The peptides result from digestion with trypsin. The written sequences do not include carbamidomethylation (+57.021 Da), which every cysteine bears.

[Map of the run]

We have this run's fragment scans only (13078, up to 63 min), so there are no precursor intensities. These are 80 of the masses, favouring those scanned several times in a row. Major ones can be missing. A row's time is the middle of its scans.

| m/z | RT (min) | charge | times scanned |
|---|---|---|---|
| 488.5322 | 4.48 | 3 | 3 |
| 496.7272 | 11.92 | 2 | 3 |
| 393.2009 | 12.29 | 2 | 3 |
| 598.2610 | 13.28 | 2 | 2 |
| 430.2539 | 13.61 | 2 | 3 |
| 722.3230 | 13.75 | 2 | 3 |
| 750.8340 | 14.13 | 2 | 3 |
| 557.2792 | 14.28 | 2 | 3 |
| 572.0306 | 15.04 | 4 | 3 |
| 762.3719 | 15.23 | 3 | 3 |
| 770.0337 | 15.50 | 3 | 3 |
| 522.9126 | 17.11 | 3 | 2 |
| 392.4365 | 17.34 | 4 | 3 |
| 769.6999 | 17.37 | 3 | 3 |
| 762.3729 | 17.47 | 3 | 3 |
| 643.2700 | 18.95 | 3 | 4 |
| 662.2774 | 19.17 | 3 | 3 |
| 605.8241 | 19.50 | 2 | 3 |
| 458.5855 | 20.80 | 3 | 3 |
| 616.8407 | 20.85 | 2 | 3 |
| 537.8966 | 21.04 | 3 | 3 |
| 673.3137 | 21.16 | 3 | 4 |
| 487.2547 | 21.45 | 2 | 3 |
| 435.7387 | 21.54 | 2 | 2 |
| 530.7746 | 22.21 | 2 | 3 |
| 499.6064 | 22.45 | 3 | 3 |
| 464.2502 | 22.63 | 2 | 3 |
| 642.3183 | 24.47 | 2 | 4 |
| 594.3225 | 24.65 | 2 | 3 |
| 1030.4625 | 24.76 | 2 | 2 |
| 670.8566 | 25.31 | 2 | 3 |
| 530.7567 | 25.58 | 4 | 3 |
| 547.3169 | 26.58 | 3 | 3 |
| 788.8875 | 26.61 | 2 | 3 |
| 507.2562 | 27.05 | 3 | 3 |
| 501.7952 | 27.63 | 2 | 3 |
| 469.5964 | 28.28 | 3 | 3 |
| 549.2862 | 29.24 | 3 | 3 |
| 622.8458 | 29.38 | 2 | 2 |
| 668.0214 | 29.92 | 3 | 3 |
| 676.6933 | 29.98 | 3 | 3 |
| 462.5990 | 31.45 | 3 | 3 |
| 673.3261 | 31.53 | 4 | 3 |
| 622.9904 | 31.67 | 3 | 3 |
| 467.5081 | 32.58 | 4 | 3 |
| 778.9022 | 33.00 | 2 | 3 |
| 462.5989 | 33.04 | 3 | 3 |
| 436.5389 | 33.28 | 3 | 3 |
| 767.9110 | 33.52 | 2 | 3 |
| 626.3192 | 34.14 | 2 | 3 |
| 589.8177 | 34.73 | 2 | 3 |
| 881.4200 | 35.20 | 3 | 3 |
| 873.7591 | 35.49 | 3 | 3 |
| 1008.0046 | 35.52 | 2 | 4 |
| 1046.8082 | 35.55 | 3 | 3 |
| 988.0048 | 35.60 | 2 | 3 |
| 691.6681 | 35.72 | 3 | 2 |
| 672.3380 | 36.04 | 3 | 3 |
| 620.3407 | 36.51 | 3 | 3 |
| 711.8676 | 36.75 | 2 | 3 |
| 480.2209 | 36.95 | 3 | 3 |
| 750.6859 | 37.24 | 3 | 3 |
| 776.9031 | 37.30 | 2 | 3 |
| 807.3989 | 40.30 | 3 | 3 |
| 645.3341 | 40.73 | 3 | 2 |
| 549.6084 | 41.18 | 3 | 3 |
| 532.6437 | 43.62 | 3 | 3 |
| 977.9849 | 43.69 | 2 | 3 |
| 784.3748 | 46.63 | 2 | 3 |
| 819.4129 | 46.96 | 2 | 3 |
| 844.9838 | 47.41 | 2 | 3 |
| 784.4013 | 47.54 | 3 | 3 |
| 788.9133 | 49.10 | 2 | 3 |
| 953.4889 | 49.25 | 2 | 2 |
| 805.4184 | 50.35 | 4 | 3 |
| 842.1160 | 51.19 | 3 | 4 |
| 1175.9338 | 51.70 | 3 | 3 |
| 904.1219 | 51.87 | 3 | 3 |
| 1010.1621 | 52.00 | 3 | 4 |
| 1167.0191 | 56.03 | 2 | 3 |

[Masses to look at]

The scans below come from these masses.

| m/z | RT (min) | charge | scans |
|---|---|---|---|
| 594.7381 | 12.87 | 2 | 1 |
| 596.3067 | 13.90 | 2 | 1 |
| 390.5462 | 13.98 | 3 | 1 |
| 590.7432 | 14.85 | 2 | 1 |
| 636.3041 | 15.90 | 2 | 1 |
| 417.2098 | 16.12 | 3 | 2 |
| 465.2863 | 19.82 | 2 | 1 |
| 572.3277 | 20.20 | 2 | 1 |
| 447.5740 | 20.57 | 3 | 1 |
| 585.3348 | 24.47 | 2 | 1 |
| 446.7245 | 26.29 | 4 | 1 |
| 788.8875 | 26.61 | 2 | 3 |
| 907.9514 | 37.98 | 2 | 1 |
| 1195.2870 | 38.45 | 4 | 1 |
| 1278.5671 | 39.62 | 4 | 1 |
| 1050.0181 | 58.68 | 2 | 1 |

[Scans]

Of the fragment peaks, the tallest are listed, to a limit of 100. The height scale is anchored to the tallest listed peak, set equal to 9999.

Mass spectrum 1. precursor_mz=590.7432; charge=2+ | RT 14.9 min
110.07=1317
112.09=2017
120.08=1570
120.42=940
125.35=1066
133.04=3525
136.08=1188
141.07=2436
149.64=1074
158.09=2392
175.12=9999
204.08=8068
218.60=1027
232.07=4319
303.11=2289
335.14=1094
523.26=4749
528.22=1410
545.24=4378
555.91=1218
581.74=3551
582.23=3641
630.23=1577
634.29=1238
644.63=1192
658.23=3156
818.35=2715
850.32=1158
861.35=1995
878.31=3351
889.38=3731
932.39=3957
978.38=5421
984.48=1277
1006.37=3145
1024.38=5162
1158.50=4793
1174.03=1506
Sequence: CAAGFEYGQR, carrying a sodium ion in place of a proton (+21.982 Da) at an undetermined site - strong, 90%
Identified fragments: 112.09 imm(R-NH3); 120.08 imm(F); 133.04 a1; 136.08 imm(Y); 158.09 y1-NH3; 175.12 y1; 204.08 a2; 232.07 b2; 303.11 b3; 523.26 y4; 581.74 prec-H2O^2; 582.23 prec-NH3^2; 630.23 a6; 658.23 b6; 861.35 y7-NH3; 878.31 b8; 932.39 y8-NH3; 978.38 a9; 1006.37 b9

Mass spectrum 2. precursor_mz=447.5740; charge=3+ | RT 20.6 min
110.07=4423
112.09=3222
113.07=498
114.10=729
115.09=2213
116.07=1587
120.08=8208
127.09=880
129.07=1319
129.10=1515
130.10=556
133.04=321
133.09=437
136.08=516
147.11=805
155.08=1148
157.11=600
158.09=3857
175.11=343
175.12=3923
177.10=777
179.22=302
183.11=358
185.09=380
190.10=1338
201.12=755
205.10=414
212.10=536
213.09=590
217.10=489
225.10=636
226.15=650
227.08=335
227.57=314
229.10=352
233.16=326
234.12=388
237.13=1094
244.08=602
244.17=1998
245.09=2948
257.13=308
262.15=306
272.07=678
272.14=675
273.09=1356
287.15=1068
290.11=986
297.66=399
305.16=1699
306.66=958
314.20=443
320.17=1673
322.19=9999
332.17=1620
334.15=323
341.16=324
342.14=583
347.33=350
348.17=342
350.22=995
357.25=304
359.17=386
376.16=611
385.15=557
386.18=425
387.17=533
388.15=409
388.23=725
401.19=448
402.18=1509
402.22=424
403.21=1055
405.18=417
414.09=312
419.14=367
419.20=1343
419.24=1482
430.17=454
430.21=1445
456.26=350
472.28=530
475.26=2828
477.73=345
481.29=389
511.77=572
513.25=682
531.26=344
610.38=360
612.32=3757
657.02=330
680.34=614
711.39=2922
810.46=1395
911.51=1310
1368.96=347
Sequence: PGFQTVVHSVNR - very strong, 99%
Identified fragments: 110.07 imm(H); 112.09 imm(R-NH3); 120.08 imm(F); 127.09 a2; 155.08 b2; 157.11 y1-H2O; 158.09 y1-NH3; 175.12 y1; 272.14 y2-NH3; 297.66 y5-H2O^2; 306.66 y5^2; 388.23 y3; 402.22 a4; 430.21 b4; 456.26 y8^2; 475.26 y4; 511.77 y9-NH3^2; 513.25 b5-H2O; 531.26 b5; 612.32 y5; 711.39 y6; 810.46 y7; 911.51 y8

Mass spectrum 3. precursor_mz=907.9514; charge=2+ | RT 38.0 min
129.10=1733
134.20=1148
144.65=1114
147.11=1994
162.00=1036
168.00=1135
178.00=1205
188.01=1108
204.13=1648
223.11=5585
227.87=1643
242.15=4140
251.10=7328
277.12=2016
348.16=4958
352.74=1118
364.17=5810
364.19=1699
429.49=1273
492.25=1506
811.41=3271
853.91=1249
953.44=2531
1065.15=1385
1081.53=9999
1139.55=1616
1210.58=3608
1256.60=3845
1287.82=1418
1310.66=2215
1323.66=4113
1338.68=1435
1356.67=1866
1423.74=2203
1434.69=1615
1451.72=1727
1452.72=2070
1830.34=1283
Sequence: SYIQLEPVADTVICGK and a sodium ion in place of a proton (+21.982 Da), position not fixed by the fragments - strong, 90%
Identified fragments: 129.10 y1-H2O; 147.11 y1; 204.13 y2; 223.11 a2; 242.15 IQ internal; 251.10 b2; 364.17 y3; 364.19 b3; 492.25 b4; 1081.53 y10; 1210.58 y11; 1323.66 y12; 1423.74 a13; 1451.72 b13; 1452.72 b13+i

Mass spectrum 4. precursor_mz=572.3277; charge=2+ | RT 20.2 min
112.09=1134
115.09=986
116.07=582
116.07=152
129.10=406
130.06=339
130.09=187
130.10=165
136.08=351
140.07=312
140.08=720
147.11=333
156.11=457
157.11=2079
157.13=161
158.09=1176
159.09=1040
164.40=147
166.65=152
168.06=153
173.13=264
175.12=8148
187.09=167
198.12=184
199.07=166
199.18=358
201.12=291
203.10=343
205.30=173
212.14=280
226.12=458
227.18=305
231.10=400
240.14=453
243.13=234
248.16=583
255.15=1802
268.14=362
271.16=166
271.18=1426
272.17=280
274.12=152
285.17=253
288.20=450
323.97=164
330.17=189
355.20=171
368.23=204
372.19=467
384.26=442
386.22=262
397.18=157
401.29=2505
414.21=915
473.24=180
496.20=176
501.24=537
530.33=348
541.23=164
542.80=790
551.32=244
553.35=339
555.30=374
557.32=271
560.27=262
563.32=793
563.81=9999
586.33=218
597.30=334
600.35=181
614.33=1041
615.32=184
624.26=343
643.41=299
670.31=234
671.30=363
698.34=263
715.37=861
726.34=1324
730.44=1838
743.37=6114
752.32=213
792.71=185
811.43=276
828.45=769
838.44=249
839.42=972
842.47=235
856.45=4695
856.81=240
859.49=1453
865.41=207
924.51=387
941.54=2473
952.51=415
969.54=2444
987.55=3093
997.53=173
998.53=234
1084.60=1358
Sequence: RQESLELIR - very strong, 99%
Identified fragments: 112.09 imm(R-NH3); 157.11 y1-H2O; 158.09 y1-NH3; 173.13 SL-CO internal; 175.12 y1; 199.18 LI-CO internal; 201.12 SL internal; 227.18 LI internal; 243.13 LE internal; 268.14 b2-NH3; 271.18 y2-NH3; 285.17 b2; 288.20 y2; 330.17 ESL internal; 372.19 b6^2; 384.26 y3-NH3; 386.22 a3; 397.18 b3-NH3; 401.29 y3; 414.21 b3; 473.24 a4; 501.24 b4; 530.33 y4; 563.32 prec-H2O^2; 563.81 prec-NH3^2; 586.33 a5; 597.30 b5-NH3; 614.33 b5; 643.41 y5; 715.37 a6; 726.34 b6-NH3; 730.44 y6; 743.37 b6; 828.45 a7; 838.44 b7-H2O; 839.42 b7-NH3; 856.45 b7; 859.49 y7; 941.54 a8; 952.51 b8-NH3; 969.54 b8; 987.55 y8

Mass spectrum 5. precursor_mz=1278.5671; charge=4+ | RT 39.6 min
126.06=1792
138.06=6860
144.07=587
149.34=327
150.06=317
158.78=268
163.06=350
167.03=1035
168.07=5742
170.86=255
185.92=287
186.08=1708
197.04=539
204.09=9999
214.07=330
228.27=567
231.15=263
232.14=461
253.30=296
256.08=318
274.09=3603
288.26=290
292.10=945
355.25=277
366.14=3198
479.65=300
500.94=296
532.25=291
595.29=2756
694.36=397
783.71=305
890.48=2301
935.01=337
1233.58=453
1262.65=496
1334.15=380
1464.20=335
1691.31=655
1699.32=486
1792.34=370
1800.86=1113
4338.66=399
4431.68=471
Sequence: SLGNVNFTVSAEAVESQELCGSEVPVVPEHGR plus an N-glycan near 1712 Da; its composition is open, taking the precursor as the M+2 isotope peak - strong, 90%
Identified fragments: 138.06 oxonium HexNAc fragment; 144.07 oxonium HexNAc fragment; 168.07 oxonium HexNAc-2H2O; 186.08 oxonium HexNAc-H2O; 204.09 oxonium HexNAc; 232.14 y2; 366.14 oxonium HexHexNAc; 595.29 y5; 694.36 y6; 890.48 y8; 1233.58 y23^2; 1262.65 y12; 1464.20 y27^2; 1699.32 Y0^2; 1800.86 Y1^2

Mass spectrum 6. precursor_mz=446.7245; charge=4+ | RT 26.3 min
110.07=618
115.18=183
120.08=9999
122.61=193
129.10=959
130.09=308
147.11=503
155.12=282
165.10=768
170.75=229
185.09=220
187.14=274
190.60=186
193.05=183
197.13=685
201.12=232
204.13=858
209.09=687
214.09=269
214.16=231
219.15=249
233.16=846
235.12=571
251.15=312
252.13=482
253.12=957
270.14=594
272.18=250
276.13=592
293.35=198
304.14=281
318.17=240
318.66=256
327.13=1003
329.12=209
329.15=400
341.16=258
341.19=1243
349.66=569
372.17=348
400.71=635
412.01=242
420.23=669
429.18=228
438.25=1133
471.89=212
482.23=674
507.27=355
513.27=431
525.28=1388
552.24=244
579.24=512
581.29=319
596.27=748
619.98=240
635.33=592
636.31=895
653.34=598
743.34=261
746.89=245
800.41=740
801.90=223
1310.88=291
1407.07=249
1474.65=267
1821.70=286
Sequence: [Delta:H(2)C(2)]-DKPDNFQLFQSPHGK - strong, 85%; or something else - very weak, 15%
Identified fragments: 110.07 imm(H); 120.08 imm(F); 129.10 y1-H2O; 130.09 y1-NH3; 147.11 y1; 185.09 SP internal; 204.13 y2; 235.12 PH internal; 252.13 b2-H2O; 253.12 b2-NH3; 270.14 b2; 276.13 FQ internal; 318.17 y6-H2O^2; 318.66 y6-NH3^2; 327.13 PDN internal; 341.19 y3; 372.17 b6^2; 400.71 y7^2; 420.23 y4-H2O; 438.25 y4; 482.23 b4; 507.27 y5-H2O; 525.28 y5; 579.24 b5-NH3; 596.27 b5; 635.33 y6-H2O; 636.31 y6-NH3; 653.34 y6; 743.34 b6; 800.41 y7

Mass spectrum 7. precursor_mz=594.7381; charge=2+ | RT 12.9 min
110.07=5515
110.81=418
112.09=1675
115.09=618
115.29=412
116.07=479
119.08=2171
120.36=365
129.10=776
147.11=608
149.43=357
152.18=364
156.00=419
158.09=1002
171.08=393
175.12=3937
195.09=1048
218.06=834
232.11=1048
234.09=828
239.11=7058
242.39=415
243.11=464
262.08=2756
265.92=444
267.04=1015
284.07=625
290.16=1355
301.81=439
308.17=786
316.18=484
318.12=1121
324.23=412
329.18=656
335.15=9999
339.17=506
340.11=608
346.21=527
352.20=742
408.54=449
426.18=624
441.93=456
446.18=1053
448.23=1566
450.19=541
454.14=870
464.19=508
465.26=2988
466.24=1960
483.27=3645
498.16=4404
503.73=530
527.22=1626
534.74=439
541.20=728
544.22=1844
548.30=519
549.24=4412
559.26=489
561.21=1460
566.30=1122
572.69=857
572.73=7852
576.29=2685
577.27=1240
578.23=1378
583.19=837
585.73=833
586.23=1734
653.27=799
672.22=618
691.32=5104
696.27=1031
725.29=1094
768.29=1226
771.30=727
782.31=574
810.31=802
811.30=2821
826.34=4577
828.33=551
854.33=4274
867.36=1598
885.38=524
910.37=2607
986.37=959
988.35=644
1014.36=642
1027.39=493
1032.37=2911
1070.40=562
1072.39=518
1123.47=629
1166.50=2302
Sequence: TCVDINECR, carrying a sodium ion in place of a proton (+21.982 Da) at an undetermined site - strong, 90%
Identified fragments: 112.09 imm(R-NH3); 158.09 y1-NH3; 175.12 y1; 234.09 a2; 262.08 b2; 318.12 y2-NH3; 335.15 y2; 446.18 y3-H2O; 464.19 y3; 498.16 b4; 544.22 y8^2; 561.21 y4-NH3; 578.23 y4; 585.73 prec-H2O^2; 586.23 prec-NH3^2; 691.32 y5; 725.29 b6; 810.31 y6-H2O; 811.30 y6-NH3; 826.34 a7; 828.33 y6; 854.33 b7; 910.37 y7-NH3; 986.37 a8; 1014.36 b8; 1070.40 y8-NH3

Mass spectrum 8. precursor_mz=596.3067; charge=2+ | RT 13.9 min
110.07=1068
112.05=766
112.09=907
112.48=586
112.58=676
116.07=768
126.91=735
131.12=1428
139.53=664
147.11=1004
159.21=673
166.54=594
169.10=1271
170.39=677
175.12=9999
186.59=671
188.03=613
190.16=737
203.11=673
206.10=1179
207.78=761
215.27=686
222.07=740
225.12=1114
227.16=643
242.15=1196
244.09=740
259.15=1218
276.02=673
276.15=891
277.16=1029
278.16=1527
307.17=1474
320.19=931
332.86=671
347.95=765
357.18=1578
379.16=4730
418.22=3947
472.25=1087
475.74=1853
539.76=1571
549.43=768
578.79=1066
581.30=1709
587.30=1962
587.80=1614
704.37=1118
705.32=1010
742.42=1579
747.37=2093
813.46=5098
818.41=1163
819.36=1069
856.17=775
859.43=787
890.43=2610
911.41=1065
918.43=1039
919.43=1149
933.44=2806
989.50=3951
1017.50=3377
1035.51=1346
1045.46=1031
Sequence: LQDAPSGQVVR plus a sodium ion in place of a proton (+21.982 Da), site not determined - strong, 90%
Identified fragments: 112.09 imm(R-NH3); 169.10 AP internal; 175.12 y1; 225.12 b2-NH3; 242.15 b2; 379.16 b3; 475.74 y9^2; 539.76 y10^2; 587.30 prec-H2O^2; 587.80 prec-NH3^2; 742.42 y7; 813.46 y8; 819.36 b8; 890.43 a9; 918.43 b9; 919.43 b9+i; 933.44 y9-NH3; 989.50 a10; 1017.50 b10

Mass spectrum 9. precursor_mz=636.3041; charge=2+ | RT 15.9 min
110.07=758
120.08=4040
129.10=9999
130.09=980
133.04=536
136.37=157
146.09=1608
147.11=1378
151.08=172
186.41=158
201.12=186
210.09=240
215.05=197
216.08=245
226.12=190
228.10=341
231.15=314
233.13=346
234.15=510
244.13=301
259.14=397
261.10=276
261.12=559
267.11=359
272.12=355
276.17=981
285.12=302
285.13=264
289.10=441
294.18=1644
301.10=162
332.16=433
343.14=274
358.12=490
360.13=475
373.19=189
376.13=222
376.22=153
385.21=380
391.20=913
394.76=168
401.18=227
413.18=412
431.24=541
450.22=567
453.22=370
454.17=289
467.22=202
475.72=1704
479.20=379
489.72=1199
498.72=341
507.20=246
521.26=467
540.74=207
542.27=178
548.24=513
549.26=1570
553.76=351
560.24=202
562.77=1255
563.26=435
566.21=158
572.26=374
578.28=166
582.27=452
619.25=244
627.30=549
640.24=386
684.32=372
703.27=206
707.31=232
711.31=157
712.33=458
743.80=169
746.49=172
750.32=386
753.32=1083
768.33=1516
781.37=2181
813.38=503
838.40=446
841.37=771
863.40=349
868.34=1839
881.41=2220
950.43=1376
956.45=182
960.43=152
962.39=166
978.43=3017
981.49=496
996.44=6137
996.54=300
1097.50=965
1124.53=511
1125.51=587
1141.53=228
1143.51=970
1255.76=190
Sequence: FKDLGEEHFK and a sodium ion in place of a proton (+21.982 Da), position not fixed by the fragments - strong, 90%
Identified fragments: 110.07 imm(H); 120.08 imm(F); 129.10 y1-H2O; 130.09 y1-NH3; 147.11 y1; 244.13 KD internal; 259.14 b2-NH3; 276.17 b2; 285.13 HF internal; 294.18 y2; 373.19 b3-H2O; 391.20 b3; 431.24 y3; 489.72 b8^2; 498.72 y8^2; 553.76 y9-H2O^2; 562.77 y9^2; 563.26 b9^2; 582.27 y4; 627.30 prec-H2O^2; 711.31 y5; 750.32 y6-H2O; 768.33 y6; 813.38 a7; 841.37 b7; 863.40 y7-H2O; 881.41 y7; 950.43 a8; 960.43 b8-H2O; 978.43 b8; 996.44 y8; 1124.53 y9

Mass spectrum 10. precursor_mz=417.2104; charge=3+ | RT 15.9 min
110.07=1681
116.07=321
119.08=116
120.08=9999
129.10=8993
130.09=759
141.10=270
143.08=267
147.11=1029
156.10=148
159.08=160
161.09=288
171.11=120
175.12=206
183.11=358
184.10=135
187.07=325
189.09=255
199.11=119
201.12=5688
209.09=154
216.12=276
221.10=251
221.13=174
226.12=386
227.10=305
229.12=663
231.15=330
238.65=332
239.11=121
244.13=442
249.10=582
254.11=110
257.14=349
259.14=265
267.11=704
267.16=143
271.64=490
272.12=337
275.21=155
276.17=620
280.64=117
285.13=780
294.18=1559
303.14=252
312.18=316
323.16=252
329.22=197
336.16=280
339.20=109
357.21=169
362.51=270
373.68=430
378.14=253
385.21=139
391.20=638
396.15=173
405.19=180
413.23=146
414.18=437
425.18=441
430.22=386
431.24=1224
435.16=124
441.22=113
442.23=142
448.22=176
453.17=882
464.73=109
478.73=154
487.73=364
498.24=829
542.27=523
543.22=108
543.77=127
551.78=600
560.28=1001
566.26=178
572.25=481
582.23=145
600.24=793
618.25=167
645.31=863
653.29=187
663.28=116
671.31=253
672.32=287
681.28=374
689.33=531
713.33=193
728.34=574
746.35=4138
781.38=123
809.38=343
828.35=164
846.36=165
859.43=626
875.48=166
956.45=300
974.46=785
Against scan 9, the neutral mass is about 21.98 Da lighter. The peaks in common include scan 9's b2, b3, y1, y2 and y3. Shifted by that mass, divided by the ion's charge: scan 9's b8 to 956.45, b8^2 to 478.73, y4 to 560.28, y5 to 689.33, y6 to 746.35.
Sequence: FKDLGEEHFK - very strong, 99%
Identified fragments: 110.07 imm(H); 120.08 imm(F); 129.10 y1-H2O; 130.09 y1-NH3; 147.11 y1; 159.08 GE-CO internal; 171.11 LG internal; 187.07 GE internal; 201.12 DL-CO internal; 216.12 y3^2; 229.12 DL internal; 239.11 EH-CO internal; 244.13 b4-NH3^2; 249.10 EH-H2O internal; 257.14 HF-CO internal; 259.14 b2-NH3; 267.11 EH internal; 271.64 y4-H2O^2; 276.17 b2; 280.64 y4^2; 285.13 HF internal; 294.18 y2; 336.16 y5-H2O^2; 357.21 KDL internal; 373.68 y6^2; 378.14 EEH-H2O internal; 391.20 b3; 396.15 EEH internal; 413.23 y3-H2O; 414.18 EHF internal; 430.22 y7^2; 431.24 y3; 453.17 GEEH internal; 478.73 b8^2; 487.73 y8^2; 542.27 y4-H2O; 543.22 EEHF internal; 551.78 y9^2; 560.28 y4; 671.31 y5-H2O; 689.33 y5; 728.34 y6-H2O; 746.35 y6; 859.43 y7; 956.45 b8; 974.46 y8

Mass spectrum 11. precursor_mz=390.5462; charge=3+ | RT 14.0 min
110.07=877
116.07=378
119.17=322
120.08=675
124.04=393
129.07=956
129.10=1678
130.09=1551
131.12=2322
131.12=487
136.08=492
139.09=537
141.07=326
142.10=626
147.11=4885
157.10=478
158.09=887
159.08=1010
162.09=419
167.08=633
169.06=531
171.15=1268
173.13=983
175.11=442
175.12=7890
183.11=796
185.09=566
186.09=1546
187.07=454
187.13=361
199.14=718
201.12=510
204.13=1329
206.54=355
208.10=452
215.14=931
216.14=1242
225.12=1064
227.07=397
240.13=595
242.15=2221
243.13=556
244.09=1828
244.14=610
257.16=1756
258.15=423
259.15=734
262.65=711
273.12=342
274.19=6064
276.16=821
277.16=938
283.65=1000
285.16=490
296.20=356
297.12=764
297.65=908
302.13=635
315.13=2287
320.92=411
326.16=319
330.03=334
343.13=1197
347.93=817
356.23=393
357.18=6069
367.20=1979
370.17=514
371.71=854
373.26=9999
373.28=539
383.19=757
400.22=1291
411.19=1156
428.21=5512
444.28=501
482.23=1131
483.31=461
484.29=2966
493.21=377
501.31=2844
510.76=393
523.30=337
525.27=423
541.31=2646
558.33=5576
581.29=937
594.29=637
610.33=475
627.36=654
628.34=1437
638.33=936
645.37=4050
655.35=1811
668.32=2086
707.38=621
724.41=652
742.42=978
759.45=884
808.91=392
Against scan 8, this peptide measures about 21.98 Da lighter. Shared peaks include scan 8's b2, y1 and y7. Shifted by that mass: that scan's b3 to 357.18.
Sequence: LQDAPSGQVVR - very strong, 99%
Identified fragments: 157.10 PS-CO internal; 158.09 y1-NH3; 159.08 DA-CO internal; 167.08 PS-H2O internal; 171.15 VV-CO internal; 175.12 y1; 185.09 PS internal; 186.09 GQ internal; 187.07 DA internal; 187.13 y3^2; 199.14 VV internal; 225.12 b2-NH3; 242.15 b2; 244.09 QD internal; 257.16 y2-NH3; 273.12 SGQ internal; 274.19 y2; 285.16 GQV internal; 315.13 QDA internal; 356.23 y3-NH3; 357.18 b3; 370.17 PSGQ internal; 371.71 y7^2; 373.26 y3; 400.22 a4; 411.19 b4-NH3; 428.21 b4; 483.31 y4-H2O; 484.29 y4-NH3; 501.31 y4; 525.27 b5; 541.31 y5-NH3; 558.33 y5; 594.29 b6-H2O; 627.36 y6-H2O; 628.34 y6-NH3; 645.37 y6; 724.41 y7-H2O; 742.42 y7

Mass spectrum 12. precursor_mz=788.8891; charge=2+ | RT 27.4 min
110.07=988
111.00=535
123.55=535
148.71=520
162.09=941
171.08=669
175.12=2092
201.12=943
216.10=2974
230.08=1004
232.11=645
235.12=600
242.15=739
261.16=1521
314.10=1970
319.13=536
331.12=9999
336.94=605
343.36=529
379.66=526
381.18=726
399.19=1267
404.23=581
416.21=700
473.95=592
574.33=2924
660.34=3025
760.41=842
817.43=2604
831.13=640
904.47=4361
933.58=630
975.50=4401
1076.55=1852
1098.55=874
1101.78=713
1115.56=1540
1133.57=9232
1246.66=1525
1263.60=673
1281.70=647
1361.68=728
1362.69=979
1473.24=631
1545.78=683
Sequence: TNDIGTASGWGLTQR - very strong, 99%
Identified fragments: 175.12 y1; 216.10 b2; 230.08 ND internal; 314.10 b3-NH3; 331.12 b3; 404.23 y3; 574.33 y5; 760.41 y6; 817.43 y7; 904.47 y8; 975.50 y9; 1076.55 y10; 1115.56 y11-H2O; 1133.57 y11; 1246.66 y12; 1361.68 y13; 1362.69 y13+i

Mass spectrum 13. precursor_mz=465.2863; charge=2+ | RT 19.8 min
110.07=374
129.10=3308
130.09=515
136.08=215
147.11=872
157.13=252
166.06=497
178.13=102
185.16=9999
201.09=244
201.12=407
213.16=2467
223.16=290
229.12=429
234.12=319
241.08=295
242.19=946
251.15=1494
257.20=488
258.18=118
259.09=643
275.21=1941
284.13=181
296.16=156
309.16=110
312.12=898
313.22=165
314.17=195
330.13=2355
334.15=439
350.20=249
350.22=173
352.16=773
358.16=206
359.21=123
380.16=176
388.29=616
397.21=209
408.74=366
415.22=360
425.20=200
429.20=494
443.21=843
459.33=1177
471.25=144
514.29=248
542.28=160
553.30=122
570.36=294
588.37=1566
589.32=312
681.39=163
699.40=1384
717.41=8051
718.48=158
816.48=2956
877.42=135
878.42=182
Sequence: LVEEALKK - very strong, 99%
Identified fragments: 129.10 y1-H2O; 130.09 y1-NH3; 147.11 y1; 185.16 a2; 201.09 EA internal; 201.12 VE-CO internal; 213.16 b2; 229.12 VE internal; 241.08 EE-H2O internal; 242.19 LK internal; 257.20 y2-H2O; 258.18 y2-NH3; 259.09 EE internal; 275.21 y2; 296.16 EAL-H2O internal; 312.12 EEA-H2O internal; 313.22 ALK internal; 314.17 EAL internal; 330.13 EEA internal; 350.20 y6-H2O^2; 358.16 VEE internal; 359.21 y6^2; 388.29 y3; 408.74 y7^2; 429.20 VEEA internal; 443.21 EEAL internal; 459.33 y4; 471.25 b4; 514.29 a5; 542.28 b5; 570.36 y5-H2O; 588.37 y5; 699.40 y6-H2O; 717.41 y6; 816.48 y7

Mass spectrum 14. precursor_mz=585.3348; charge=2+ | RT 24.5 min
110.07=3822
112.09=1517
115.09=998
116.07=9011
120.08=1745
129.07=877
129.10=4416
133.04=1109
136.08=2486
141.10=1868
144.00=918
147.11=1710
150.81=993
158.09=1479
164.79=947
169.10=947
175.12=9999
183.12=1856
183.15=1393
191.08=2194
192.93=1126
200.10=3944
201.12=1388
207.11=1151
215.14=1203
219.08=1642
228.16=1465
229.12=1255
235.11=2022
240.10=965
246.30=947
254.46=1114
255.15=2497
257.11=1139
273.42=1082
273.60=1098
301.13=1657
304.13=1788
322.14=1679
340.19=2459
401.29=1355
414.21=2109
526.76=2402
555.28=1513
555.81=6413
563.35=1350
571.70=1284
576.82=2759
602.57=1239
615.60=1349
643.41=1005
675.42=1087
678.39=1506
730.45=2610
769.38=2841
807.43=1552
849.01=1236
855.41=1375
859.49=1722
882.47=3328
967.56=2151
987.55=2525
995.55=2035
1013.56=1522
Compared with scan 4, the neutral mass is about 26.01 Da heavier. Recurring here: scan 4's y1, y3, y5, y6, y7 and y8. Shifted by that mass: scan 4's b6 to 769.38, b7 to 882.47, b8 to 995.55.
Sequence: [Delta:H(2)C(2)]-RQESLELIR - moderate, 75%; or something else - very weak, 25%
Identified fragments: 112.09 imm(R-NH3); 158.09 y1-NH3; 175.12 y1; 183.12 b1; 401.29 y3; 576.82 prec-NH3^2; 643.41 y5; 730.45 y6; 769.38 b6; 859.49 y7; 882.47 b7; 967.56 a8; 987.55 y8; 995.55 b8

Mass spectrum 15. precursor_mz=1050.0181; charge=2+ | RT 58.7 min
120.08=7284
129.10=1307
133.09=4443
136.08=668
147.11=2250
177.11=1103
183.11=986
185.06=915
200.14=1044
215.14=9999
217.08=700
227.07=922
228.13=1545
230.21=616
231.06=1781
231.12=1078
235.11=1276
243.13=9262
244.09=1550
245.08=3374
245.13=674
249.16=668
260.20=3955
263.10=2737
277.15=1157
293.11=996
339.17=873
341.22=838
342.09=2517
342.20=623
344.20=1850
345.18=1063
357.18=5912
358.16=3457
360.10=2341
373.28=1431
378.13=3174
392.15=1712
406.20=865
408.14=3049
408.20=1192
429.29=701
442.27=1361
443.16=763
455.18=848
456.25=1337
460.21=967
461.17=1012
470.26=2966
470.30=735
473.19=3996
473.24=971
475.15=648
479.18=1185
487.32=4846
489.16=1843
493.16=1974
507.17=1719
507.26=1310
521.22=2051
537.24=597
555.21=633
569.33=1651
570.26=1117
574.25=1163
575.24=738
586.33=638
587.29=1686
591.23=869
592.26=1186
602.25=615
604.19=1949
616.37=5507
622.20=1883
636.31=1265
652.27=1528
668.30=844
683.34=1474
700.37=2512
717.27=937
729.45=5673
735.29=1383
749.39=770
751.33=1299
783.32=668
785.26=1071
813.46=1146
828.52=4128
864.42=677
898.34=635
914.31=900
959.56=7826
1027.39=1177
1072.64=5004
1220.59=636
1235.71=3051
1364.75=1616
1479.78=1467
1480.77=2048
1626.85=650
Sequence: LEDDFDEYIMVIENIIK - very strong, 99%
Identified fragments: 120.08 imm(F); 129.10 y1-H2O; 136.08 imm(Y); 147.11 y1; 200.14 NI-CO internal; 215.14 a2; 217.08 ED-CO internal; 227.07 ED-H2O internal; 228.13 NI internal; 231.06 DD internal; 231.12 MV internal; 235.11 DF-CO internal; 243.13 b2; 244.09 EN internal; 245.08 ED internal; 245.13 IM internal; 249.16 YI-CO internal; 260.20 y2; 263.10 DF internal; 277.15 YI internal; 293.11 EY internal; 339.17 IEN-H2O internal; 341.22 NII internal; 342.09 EDD-H2O internal; 342.20 VIE internal; 344.20 IMV internal; 357.18 IEN internal; 358.16 b3; 360.10 EDD internal; 373.28 y3; 378.13 DDF internal; 392.15 FDE internal; 406.20 EYI internal; 408.14 DEY internal; 408.20 YIM internal; 455.18 b4-H2O; 456.25 VIEN internal; 470.26 IENI internal; 470.30 y4-NH3; 473.19 b4; 473.24 MVIE internal; 487.32 y4; 493.16 DDFD internal; 507.17 EDDF internal; 507.26 YIMV internal; 521.22 DEYI internal; 537.24 EYIM internal; 555.21 FDEY internal; 602.25 b5-H2O; 616.37 y5; 717.27 b6-H2O; 729.45 y6; 735.29 b6; 828.52 y7; 959.56 y8; 1027.39 b8; 1072.64 y9; 1235.71 y10; 1364.75 y11; 1479.78 y12; 1480.77 y12+i; 1626.85 y13

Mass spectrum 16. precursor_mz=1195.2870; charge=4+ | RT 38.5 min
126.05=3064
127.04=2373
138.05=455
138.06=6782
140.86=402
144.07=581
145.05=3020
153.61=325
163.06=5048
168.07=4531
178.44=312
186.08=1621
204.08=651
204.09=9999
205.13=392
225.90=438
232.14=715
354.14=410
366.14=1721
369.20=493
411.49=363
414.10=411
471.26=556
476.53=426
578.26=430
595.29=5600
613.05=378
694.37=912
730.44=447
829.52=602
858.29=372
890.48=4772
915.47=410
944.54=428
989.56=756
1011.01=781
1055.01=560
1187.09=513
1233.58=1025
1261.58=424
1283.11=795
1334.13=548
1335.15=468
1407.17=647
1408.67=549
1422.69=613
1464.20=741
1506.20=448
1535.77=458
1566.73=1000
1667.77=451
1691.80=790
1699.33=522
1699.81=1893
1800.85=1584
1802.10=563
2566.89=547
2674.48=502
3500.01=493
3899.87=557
Sequence: SLGNVN[Glycan:HexNAc2Hex6]FTVSAEAVESQELCGSEVPVVPEHGR with an M+2 precursor - strong, 90%
Identified fragments: 138.06 oxonium HexNAc fragment; 144.07 oxonium HexNAc fragment; 168.07 oxonium HexNAc-2H2O; 186.08 oxonium HexNAc-H2O; 204.09 oxonium HexNAc; 232.14 y2; 366.14 oxonium HexHexNAc; 369.20 y3; 471.26 b5; 578.26 y5-NH3; 595.29 y5; 694.37 y6; 890.48 y8; 989.56 y9; 1233.58 y23^2; 1283.11 y24^2; 1407.17 y26^2; 1422.69 y13; 1464.20 y27^2; 1535.77 y14; 1699.33 Y0^2; 1800.85 Y1^2

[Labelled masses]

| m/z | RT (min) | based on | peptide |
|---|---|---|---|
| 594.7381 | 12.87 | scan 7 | TCVDINECR, carrying a sodium ion in place of a proton (+21.982 Da) at an undetermined site |
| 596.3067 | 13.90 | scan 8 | LQDAPSGQVVR with a sodium ion in place of a proton (+21.982 Da) (unlocalised) |
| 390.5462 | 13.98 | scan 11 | LQDAPSGQVVR |
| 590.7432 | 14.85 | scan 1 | CAAGFEYGQR with a sodium ion in place of a proton (+21.982 Da) (unlocalised) |
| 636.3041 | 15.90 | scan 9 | FKDLGEEHFK with a sodium ion in place of a proton (+21.982 Da) (unlocalised) |
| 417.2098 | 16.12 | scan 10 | FKDLGEEHFK |
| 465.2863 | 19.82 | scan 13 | LVEEALKK |
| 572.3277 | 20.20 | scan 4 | RQESLELIR |
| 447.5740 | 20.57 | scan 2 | PGFQTVVHSVNR |
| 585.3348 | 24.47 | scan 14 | [Delta:H(2)C(2)]-RQESLELIR (uncertain) |
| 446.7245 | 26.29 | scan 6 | [Delta:H(2)C(2)]-DKPDNFQLFQSPHGK |
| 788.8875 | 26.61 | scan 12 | TNDIGTASGWGLTQR |
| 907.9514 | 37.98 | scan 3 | SYIQLEPVADTVICGK and a sodium ion in place of a proton (+21.982 Da), position not fixed by the fragments |
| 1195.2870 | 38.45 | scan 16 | SLGNVN[Glycan:HexNAc2Hex6]FTVSAEAVESQELCGSEVPVVPEHGR with an M+2 precursor |
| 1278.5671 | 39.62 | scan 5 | SLGNVNFTVSAEAVESQELCGSEVPVVPEHGR plus an N-glycan near 1712 Da; its composition is open, taking the precursor as the M+2 isotope peak |
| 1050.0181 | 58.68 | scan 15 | LEDDFDEYIMVIENIIK |